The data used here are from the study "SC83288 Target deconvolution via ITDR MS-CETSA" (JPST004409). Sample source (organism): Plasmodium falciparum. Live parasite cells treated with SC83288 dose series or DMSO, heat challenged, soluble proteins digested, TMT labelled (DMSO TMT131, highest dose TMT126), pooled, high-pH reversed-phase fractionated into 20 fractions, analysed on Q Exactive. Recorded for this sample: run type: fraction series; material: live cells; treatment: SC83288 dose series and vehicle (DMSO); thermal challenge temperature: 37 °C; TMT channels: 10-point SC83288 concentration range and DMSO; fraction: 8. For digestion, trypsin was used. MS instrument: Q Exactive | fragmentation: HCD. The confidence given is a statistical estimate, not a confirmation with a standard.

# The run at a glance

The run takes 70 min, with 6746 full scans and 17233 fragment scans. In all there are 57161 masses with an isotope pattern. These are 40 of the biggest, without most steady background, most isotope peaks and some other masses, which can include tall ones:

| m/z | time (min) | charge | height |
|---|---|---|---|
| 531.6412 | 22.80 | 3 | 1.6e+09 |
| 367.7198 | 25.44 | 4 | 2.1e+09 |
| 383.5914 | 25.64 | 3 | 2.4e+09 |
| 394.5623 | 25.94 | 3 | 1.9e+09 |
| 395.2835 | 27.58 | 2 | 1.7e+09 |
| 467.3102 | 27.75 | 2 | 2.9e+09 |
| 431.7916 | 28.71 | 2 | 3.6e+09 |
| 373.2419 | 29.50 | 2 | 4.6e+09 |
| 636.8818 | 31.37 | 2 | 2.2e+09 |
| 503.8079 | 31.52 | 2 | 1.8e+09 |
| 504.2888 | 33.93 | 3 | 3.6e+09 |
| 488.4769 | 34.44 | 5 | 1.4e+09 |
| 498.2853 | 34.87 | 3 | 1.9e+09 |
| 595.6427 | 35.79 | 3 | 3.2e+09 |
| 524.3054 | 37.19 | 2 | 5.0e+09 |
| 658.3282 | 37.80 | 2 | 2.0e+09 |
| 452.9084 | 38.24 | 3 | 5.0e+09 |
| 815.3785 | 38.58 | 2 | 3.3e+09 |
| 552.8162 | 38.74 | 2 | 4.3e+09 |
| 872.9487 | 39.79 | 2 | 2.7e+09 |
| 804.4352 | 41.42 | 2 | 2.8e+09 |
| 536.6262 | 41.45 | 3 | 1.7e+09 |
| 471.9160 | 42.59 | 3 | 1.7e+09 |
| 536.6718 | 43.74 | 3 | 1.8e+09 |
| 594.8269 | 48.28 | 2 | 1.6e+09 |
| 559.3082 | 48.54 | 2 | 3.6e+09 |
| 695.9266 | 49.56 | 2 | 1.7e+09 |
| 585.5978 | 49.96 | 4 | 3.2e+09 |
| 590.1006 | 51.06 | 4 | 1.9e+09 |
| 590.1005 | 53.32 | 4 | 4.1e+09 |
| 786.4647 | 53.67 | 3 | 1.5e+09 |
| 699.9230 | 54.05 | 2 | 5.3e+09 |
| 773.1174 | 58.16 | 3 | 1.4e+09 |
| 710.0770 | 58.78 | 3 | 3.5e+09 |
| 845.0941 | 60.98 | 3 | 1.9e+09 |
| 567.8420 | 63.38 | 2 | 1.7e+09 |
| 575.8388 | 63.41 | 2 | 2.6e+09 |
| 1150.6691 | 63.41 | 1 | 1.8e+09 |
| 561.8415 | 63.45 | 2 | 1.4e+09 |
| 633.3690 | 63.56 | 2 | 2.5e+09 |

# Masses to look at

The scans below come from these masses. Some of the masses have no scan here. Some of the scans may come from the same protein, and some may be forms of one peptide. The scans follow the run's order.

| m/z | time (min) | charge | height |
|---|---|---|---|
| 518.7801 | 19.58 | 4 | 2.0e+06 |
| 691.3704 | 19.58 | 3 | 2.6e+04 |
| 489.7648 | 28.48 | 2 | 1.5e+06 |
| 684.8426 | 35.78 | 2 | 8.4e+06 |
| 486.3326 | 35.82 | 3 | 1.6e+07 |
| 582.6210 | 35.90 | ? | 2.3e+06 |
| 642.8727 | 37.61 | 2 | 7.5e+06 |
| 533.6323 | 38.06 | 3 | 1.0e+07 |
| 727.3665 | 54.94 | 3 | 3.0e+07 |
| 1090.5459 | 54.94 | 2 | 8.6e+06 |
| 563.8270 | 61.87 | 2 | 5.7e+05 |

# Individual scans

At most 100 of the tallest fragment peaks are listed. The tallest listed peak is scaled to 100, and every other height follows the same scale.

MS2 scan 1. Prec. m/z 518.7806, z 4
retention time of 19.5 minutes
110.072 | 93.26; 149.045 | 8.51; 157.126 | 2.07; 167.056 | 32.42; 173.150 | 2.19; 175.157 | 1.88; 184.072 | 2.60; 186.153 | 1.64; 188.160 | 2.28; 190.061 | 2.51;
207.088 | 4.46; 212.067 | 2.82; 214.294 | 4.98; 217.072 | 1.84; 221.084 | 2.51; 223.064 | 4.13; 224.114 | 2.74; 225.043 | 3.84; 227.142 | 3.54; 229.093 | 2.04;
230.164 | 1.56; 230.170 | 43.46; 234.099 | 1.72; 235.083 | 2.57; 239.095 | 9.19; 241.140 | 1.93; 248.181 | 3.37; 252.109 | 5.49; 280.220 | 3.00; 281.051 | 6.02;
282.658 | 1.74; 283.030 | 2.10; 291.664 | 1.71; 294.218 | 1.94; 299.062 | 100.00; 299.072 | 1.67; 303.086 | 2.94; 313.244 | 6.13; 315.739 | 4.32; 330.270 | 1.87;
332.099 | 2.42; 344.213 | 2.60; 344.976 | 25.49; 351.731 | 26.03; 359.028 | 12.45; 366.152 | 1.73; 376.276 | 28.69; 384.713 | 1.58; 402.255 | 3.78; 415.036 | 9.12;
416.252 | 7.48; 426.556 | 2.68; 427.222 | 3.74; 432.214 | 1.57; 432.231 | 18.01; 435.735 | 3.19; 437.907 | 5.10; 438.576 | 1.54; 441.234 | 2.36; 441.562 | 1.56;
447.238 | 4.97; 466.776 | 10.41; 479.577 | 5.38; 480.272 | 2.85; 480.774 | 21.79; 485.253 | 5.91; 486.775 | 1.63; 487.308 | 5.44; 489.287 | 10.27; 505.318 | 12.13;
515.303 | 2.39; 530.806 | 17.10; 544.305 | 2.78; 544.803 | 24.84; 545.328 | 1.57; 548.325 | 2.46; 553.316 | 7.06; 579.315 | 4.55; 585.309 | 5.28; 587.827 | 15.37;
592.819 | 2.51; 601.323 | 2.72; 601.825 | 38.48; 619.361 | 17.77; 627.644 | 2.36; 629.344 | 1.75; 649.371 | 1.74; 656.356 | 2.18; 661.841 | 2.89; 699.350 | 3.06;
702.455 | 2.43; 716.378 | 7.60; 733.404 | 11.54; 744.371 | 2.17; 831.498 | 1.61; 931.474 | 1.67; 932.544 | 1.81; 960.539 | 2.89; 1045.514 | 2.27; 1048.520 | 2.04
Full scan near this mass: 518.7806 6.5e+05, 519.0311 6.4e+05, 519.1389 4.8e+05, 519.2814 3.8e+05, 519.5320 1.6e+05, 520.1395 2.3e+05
Best hit: [+229.1629]-K[+229.1629]N[+0.9840]EEQNHNNEK[+229.1629] - 0.99
Labelled peaks: immonium H 110.07, cleaved tag 230.17, b1^2+ 294.22, b2^2+ 351.73, internal NHN 366.15, y1 376.28, b3^2+ 416.25, y5-NH3^2+ 427.22, y5^2+ 435.74, b7^3+ 447.24, b4^2+ 480.77, b8^3+ 485.25, y2-H2O 487.31, y2 505.32, b5^2+ 544.80, b6-H2O^2+ 592.82, b6^2+ 601.83, y3 619.36, b7-NH3^2+ 661.84, b2 702.46, y4-NH3 716.38, y4 733.40, b3 831.50, a4 932.54, b4 960.54

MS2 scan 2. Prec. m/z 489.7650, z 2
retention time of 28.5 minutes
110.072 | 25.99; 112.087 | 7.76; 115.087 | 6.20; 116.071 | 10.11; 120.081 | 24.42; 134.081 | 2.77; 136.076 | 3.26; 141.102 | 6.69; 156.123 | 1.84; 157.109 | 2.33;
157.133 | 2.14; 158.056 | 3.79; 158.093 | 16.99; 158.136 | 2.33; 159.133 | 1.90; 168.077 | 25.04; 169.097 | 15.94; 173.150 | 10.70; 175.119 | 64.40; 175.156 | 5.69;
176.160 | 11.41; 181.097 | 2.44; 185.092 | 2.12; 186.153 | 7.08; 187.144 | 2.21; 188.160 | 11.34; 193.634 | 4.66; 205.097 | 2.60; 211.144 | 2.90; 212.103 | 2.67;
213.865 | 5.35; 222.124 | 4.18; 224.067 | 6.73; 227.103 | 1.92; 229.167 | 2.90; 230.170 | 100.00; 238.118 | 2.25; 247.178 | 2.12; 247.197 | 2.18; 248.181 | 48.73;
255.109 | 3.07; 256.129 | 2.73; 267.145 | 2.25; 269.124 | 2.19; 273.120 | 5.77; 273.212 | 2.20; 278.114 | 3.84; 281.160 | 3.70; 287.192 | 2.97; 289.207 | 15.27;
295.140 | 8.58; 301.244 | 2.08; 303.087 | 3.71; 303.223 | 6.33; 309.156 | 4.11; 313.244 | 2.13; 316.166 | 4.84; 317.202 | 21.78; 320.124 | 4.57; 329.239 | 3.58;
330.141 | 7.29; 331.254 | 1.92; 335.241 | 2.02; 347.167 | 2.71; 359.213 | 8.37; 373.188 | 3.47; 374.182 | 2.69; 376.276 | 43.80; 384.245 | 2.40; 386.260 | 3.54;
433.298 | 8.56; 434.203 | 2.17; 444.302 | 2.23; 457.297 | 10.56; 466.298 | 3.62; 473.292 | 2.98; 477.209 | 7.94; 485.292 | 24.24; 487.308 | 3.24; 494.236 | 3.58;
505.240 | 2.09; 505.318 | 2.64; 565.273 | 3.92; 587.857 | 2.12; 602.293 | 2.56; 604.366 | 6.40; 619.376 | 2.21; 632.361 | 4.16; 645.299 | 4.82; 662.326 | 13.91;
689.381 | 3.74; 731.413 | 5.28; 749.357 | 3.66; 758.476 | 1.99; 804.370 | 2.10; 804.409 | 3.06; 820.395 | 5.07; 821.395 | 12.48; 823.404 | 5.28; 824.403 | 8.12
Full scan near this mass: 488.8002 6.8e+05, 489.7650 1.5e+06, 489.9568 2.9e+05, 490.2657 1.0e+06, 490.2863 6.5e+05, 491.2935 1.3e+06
Best hit: [+229.1629]-APSFGDR - 0.80
Labelled peaks: immonium R-NH3 112.09, immonium F 120.08, y1-H2O 157.11, y1-NH3 158.09, y1 175.12, cleaved tag 230.17, y2-NH3 273.12, a1 273.21, internal FGD 320.12, y3-NH3 330.14, y3 347.17, a3 457.30, y4-NH3 477.21, b3 485.29, y4 494.24, a4 604.37, b4 632.36, b5 689.38, b6 804.41

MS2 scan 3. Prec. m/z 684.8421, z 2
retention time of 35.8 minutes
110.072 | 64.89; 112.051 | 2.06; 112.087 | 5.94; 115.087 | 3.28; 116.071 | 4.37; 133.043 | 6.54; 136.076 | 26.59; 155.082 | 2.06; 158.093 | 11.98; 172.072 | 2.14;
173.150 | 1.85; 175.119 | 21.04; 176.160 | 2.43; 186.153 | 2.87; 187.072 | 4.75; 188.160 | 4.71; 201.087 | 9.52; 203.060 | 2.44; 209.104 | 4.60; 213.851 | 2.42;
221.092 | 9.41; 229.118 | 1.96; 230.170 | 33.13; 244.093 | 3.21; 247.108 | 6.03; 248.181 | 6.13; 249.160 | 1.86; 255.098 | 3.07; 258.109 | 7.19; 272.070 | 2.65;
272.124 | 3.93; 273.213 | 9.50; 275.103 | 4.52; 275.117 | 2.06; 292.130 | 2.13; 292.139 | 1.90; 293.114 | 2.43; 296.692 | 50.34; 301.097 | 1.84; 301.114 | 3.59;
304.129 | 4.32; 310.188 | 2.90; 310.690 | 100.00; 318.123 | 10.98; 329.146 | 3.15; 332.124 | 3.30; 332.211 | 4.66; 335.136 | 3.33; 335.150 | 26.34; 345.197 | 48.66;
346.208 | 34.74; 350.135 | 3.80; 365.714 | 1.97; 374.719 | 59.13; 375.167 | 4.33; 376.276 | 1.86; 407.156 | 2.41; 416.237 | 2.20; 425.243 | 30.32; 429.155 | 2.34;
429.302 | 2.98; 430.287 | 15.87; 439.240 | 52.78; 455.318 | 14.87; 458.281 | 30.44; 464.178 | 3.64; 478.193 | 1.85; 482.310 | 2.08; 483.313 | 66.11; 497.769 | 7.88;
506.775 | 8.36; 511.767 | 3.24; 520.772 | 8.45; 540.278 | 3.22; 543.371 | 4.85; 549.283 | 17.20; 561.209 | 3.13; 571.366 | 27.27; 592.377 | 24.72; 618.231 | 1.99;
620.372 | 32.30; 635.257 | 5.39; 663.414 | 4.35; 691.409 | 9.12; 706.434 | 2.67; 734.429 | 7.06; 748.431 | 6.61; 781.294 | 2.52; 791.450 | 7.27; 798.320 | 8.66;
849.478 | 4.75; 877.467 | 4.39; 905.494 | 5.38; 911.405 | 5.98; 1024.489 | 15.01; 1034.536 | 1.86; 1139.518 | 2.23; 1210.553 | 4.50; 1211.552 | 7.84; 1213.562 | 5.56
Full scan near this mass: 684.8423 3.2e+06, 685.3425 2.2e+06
Best hit: [+229.1629]-DIIYGNEC[+57.0215]R - 0.99
Labelled peaks: immonium R-NH3 112.09, immonium C(cam) 133.04, immonium Y 136.08, y1-NH3 158.09, y1 175.12, cleaved tag 230.17, internal GNE 301.11, y2-NH3 318.12, internal YGN 335.14, y2 335.15, b1 345.20, a2 430.29, b2 458.28, internal YGNE 464.18, a3 543.37, y4-NH3 561.21, b3 571.37, y5-NH3 618.23, y5 635.26, a4 706.43, b4 734.43, y6-NH3 781.29, b5 791.45, y6 798.32, b6 905.49, y7 911.41, y8 1024.49, b7 1034.54

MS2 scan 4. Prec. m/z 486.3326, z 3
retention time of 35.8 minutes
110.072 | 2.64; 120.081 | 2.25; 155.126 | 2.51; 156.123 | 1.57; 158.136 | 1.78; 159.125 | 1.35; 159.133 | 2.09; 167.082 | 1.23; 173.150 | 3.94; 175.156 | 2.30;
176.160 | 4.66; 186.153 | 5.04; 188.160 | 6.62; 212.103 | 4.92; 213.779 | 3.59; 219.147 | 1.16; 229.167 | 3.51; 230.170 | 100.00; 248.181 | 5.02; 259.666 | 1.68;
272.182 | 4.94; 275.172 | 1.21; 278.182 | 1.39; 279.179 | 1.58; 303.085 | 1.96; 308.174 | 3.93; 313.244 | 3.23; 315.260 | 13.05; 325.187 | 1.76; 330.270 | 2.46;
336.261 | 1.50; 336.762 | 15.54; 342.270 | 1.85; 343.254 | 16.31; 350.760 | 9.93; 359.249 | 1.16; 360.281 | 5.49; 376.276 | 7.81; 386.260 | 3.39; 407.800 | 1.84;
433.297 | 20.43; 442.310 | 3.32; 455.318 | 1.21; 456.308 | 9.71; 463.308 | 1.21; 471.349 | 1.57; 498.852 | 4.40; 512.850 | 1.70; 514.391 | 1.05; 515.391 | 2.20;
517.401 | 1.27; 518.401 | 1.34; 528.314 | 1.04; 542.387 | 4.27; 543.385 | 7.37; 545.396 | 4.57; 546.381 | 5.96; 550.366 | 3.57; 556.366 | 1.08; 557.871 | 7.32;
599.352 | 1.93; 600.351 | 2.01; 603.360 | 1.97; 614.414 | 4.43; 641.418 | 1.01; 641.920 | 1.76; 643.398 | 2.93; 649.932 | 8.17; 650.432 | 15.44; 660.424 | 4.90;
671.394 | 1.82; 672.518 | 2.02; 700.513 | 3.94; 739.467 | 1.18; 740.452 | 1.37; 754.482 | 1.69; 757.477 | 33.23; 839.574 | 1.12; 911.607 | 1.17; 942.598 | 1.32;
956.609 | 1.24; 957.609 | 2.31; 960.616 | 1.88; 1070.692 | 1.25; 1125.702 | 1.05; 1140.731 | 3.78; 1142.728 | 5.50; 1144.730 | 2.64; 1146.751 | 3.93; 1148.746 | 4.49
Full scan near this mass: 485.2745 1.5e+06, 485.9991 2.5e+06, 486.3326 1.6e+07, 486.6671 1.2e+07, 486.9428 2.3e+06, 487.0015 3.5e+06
Best hit: [+229.1629]-LK[+229.1629]PNLGK[+229.1629] - 0.99
Labelled peaks: cleaved tag 230.17, a1 315.26, internal PNL 325.19, b1 343.25, b2^2+ 350.76, y1-NH3 359.25, y1 376.28, y2 433.30, b4^2+ 456.31, b5^2+ 512.85, y3 546.38, y6^2+ 557.87, y4-NH3 643.40, y4 660.42, a2 672.52, b2 700.51, y5-NH3 740.45, y5 757.48, b4 911.61

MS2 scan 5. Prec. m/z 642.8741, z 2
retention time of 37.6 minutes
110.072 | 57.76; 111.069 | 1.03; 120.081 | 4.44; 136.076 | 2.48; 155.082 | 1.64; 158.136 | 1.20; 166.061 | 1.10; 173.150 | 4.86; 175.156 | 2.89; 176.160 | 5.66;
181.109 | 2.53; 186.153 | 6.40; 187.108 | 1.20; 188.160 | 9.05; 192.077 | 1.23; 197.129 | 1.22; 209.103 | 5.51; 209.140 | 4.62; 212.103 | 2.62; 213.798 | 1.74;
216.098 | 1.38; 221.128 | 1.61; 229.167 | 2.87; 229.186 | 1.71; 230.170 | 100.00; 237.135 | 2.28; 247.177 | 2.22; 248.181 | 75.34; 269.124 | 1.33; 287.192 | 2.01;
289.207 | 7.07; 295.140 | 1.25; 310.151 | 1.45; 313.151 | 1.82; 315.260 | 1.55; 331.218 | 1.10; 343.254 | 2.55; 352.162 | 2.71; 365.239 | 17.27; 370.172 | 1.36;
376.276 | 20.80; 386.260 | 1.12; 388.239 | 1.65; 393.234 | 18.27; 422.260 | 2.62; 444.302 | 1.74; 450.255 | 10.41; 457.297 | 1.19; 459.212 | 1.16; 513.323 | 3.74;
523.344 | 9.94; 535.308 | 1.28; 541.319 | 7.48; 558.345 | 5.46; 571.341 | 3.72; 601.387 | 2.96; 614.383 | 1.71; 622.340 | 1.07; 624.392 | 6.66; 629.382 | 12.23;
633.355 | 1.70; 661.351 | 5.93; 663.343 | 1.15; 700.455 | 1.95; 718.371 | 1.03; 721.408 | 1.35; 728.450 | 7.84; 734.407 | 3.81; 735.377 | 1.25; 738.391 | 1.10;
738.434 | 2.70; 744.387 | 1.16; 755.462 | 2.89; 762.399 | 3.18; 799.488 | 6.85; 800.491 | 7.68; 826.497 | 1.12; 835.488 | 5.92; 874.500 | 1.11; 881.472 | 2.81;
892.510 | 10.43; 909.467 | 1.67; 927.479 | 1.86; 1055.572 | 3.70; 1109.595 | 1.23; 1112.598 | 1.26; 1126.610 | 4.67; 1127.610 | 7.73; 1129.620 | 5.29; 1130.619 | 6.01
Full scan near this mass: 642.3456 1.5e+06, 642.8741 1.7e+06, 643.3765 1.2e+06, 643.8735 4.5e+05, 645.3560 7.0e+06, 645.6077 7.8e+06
Best hit: [+229.1629]-YGPNTFK[+229.1629] - 0.99
Labelled peaks: immonium F 120.08, immonium Y 136.08, cleaved tag 230.17, internal GPN 269.12, internal PNT-H2O 295.14, internal PNT 313.15, a1 365.24, internal GPNT 370.17, y1 376.28, b1 393.23, a2 422.26, b2 450.26, y2 523.34, y3 624.39, a4 633.36, b4 661.35, y4-NH3 721.41, a5 734.41, y4 738.43, b5-H2O 744.39, b5 762.40, y5 835.49, y6-H2O 874.50, a6 881.47, y6 892.51, b6 909.47

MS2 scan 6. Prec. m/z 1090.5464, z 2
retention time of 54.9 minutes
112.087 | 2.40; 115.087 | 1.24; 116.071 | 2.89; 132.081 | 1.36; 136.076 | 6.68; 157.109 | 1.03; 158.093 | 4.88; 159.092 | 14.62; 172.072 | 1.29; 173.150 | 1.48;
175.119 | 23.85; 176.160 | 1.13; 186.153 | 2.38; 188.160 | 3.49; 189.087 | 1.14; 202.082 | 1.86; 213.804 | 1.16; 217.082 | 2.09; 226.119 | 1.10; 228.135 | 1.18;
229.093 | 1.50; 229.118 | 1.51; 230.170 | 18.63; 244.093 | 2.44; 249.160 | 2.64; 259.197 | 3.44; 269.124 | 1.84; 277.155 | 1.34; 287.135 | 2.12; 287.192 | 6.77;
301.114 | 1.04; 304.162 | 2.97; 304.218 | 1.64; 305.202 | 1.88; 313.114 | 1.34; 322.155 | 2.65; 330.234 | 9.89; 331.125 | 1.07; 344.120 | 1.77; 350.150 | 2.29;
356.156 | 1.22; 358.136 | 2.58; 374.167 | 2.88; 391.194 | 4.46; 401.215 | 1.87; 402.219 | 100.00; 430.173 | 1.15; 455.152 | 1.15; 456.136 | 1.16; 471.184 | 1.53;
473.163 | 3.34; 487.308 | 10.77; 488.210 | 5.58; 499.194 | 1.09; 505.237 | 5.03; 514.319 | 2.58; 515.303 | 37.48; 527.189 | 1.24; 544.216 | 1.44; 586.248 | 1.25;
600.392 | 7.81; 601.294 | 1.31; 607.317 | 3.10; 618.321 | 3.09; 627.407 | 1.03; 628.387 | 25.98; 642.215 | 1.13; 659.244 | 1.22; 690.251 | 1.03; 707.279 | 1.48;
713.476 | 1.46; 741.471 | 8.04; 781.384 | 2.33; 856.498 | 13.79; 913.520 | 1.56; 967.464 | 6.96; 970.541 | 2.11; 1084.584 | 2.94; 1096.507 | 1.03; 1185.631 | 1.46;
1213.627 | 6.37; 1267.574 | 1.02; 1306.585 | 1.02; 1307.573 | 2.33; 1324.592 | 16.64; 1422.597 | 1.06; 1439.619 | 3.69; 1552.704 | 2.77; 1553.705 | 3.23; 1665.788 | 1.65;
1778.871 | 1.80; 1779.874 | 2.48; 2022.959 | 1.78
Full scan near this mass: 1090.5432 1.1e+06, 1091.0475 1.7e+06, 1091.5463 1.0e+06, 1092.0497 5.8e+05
Best hit: [+229.1629]-GDIIIDGGNEWYINSER - 0.99
Labelled peaks: immonium R-NH3 112.09, immonium Y 136.08, y1-H2O 157.11, y1-NH3 158.09, immonium W 159.09, internal GN 172.07, y1 175.12, internal SE-CO 189.09, internal NS 202.08, internal SE 217.08, internal IN 228.14, internal GGN 229.09, internal DI 229.12, cleaved tag 230.17, internal NE 244.09, internal YI-CO 249.16, a1 259.20, internal YI 277.16, y2-NH3 287.14, b1 287.19, internal GNE 301.11, y2 304.16, internal NSE-H2O 313.11, internal WY-CO 322.16, internal NSE 331.13, internal DGGN 344.12, internal WY 350.15, internal GGNE 358.14, y3-NH3 374.17, y3 391.19, b2 402.22, internal NEW 430.17, a3 487.31, y4-NH3 488.21, y4 505.24, b3 515.30, a4 600.39, y5-NH3 601.29, y5 618.32, b4 628.39, a5 713.48, b5 741.47, y6 781.38, b6 856.50, b7 913.52, y7 967.46, b8 970.54, b9 1084.58, y8 1096.51, a10 1185.63, b10 1213.63, y10 1267.57, y11-H2O 1306.59, y11-NH3 1307.57, y11 1324.59, y12-NH3 1422.60, y12 1439.62, y13 1552.70, y13 isotope 1553.71, y14 1665.79, y15 1778.87, y15 isotope 1779.87

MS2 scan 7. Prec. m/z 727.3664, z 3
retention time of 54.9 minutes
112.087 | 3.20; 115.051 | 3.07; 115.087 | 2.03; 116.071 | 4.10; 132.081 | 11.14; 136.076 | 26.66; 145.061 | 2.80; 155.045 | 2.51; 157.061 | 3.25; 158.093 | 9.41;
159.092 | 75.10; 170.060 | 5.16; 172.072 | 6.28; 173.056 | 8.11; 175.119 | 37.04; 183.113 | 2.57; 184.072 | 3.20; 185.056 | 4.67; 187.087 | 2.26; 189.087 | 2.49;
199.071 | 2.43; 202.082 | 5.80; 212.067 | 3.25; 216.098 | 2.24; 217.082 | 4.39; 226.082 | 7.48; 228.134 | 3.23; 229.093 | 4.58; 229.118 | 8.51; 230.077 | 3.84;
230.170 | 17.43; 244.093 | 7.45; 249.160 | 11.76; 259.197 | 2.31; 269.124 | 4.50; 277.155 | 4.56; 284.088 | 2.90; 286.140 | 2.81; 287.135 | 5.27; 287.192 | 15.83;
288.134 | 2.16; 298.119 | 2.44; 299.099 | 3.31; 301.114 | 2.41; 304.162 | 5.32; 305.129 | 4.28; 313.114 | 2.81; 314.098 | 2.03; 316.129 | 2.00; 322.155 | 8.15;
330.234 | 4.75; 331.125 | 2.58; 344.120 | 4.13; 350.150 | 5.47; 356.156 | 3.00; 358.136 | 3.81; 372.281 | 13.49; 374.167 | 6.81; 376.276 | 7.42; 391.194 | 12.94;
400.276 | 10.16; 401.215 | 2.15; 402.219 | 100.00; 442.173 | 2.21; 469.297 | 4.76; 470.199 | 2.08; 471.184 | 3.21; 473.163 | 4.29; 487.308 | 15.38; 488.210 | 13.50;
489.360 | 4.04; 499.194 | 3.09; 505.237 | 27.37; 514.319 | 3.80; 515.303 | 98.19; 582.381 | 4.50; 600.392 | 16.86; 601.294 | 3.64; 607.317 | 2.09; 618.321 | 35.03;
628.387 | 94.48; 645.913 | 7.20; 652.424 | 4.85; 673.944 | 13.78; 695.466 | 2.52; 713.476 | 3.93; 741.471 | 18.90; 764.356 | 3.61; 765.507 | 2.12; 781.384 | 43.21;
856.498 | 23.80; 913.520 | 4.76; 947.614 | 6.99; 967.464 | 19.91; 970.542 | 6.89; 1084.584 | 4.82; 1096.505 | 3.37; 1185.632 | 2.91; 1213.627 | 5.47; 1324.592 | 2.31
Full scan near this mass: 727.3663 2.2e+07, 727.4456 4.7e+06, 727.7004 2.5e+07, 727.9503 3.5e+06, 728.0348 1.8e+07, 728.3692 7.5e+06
Same neutral mass as scan 6, at another charge and at about the same time. The peaks in common include scan 6's y2, y3, y4, y5, y6, y7, y8 and y11.
Best hit: [+229.1629]-GDIIIDGGNEWYINSER - 0.99
Labelled peaks: immonium R-NH3 112.09, internal GG 115.05, immonium Y 136.08, internal DG-CO 145.06, y1-NH3 158.09, immonium W 159.09, internal GN 172.07, internal DG 173.06, y1 175.12, internal NS-H2O 184.07, internal SE-CO 189.09, internal SE-H2O 199.07, internal NS 202.08, internal NE-CO 216.10, internal SE 217.08, internal NE-H2O 226.08, internal IN 228.13, internal GGN 229.09, internal DI 229.12, internal DGG 230.08, cleaved tag 230.17, internal NE 244.09, internal YI-CO 249.16, a1 259.20, internal YI 277.16, internal IDG 286.14, y2-NH3 287.14, b1 287.19, internal EW-CO 288.13, internal EW-H2O 298.12, internal GNE 301.11, y2 304.16, internal NSE-H2O 313.11, internal EW 316.13, internal WY-CO 322.16, internal NSE 331.13, internal DGGN 344.12, internal WY 350.15, internal GGNE 358.14, y3-NH3 374.17, y3 391.19, b2 402.22, a3 487.31, y4-NH3 488.21, y4 505.24, b3 515.30, a4 600.39, y5-NH3 601.29, y5 618.32, b4 628.39, a5 713.48, b5 741.47, y6-NH3 764.36, y6 781.38, b6 856.50, b7 913.52, y7 967.46, b8 970.54, b9 1084.58, y8 1096.51, a10 1185.63, b10 1213.63, y11 1324.59

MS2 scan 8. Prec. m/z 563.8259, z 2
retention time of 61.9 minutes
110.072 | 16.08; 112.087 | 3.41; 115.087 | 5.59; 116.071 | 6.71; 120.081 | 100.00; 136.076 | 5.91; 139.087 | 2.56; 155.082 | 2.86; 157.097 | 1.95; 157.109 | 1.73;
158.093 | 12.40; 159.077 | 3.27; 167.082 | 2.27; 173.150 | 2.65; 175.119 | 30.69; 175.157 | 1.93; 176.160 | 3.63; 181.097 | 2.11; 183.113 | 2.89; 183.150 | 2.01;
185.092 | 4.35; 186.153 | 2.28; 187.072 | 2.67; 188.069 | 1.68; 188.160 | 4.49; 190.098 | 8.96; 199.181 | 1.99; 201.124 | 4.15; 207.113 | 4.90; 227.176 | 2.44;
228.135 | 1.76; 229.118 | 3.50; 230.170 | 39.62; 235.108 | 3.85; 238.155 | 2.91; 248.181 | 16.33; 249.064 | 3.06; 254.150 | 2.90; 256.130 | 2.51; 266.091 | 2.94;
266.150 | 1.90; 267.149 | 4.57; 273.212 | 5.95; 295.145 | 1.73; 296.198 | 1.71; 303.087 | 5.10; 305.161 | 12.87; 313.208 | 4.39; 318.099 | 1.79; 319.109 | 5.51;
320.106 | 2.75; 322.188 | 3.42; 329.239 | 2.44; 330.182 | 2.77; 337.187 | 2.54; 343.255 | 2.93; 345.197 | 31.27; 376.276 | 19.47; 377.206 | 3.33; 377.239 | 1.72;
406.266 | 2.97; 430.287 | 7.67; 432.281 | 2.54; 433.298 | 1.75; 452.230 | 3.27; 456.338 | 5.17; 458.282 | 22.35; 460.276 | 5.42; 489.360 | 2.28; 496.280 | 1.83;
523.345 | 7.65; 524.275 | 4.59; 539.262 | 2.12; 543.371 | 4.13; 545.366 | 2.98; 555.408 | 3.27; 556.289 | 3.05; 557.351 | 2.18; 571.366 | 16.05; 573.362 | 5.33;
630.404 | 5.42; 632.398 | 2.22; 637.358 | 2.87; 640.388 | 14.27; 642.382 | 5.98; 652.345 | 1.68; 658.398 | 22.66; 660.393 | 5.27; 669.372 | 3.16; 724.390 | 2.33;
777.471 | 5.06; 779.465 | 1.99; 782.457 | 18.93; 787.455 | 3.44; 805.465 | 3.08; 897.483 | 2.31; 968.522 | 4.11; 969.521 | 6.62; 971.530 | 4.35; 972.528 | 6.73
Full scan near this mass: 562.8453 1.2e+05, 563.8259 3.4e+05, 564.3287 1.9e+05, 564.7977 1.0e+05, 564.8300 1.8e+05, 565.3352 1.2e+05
Best hit: [+229.1629]-DILSFFR - 0.99
Labelled peaks: immonium R-NH3 112.09, immonium F 120.08, y1-H2O 157.11, y1-NH3 158.09, y1 175.12, internal LS-H2O 183.11, internal IL-CO 199.18, internal LS 201.12, internal SF-CO 207.11, internal IL 227.18, cleaved tag 230.17, internal SF 235.11, internal FF-CO 267.15, internal FF 295.15, y2-NH3 305.16, y2 322.19, b1 345.20, a2 430.29, y3-NH3 452.23, b2 458.28, y4-NH3 539.26, a3 543.37, y4 556.29, b3 571.37, a4 630.40, b4-H2O 640.39, y5-NH3 652.35, b4 658.40, y5 669.37, a5 777.47, y6 782.46, b5-H2O 787.46, b5 805.47

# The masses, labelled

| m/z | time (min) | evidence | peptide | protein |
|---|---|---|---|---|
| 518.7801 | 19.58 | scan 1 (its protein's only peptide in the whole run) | [+229.1629]-K[+229.1629]N[+0.9840]EEQNHNNEK[+229.1629] | Rhoptry associated adhesin (Q8IJS3) (rests on one peptide) |
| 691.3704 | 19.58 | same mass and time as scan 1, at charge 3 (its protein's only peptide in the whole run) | [+229.1629]-K[+229.1629]N[+0.9840]EEQNHNNEK[+229.1629] | Rhoptry associated adhesin (Q8IJS3) (rests on one peptide) |
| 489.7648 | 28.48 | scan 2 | [+229.1629]-APSFGDR (uncertain) | 60 kDa chaperonin (Q8I0V3), if the peptide is right |
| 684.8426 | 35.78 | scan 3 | [+229.1629]-DIIYGNEC[+57.0215]R | 60 kDa chaperonin (Q8I0V3) |
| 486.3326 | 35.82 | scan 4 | [+229.1629]-LK[+229.1629]PNLGK[+229.1629] | ABC transporter E family member 1, putative (Q8I6Z4) |
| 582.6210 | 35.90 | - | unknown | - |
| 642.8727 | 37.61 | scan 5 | [+229.1629]-YGPNTFK[+229.1629] | ABC transporter E family member 1, putative (Q8I6Z4) |
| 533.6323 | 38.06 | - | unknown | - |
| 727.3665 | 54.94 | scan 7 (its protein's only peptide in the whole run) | [+229.1629]-GDIIIDGGNEWYINSER | 6-phosphogluconate dehydrogenase, decarboxylating (Q8IKT2) (rests on one peptide) |
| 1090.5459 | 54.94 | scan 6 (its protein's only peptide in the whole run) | [+229.1629]-GDIIIDGGNEWYINSER | 6-phosphogluconate dehydrogenase, decarboxylating (Q8IKT2) (rests on one peptide) |
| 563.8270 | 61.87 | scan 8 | [+229.1629]-DILSFFR | ABC transporter E family member 1, putative (Q8I6Z4) |

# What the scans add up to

- Scans 4, 5 and 8: 3 peptides of ABC transporter E family member 1, putative (PF3D7_1368200, Q8I6Z4). These scans cover residues 101-107, 141-147 and 156-162 of its 619 residues.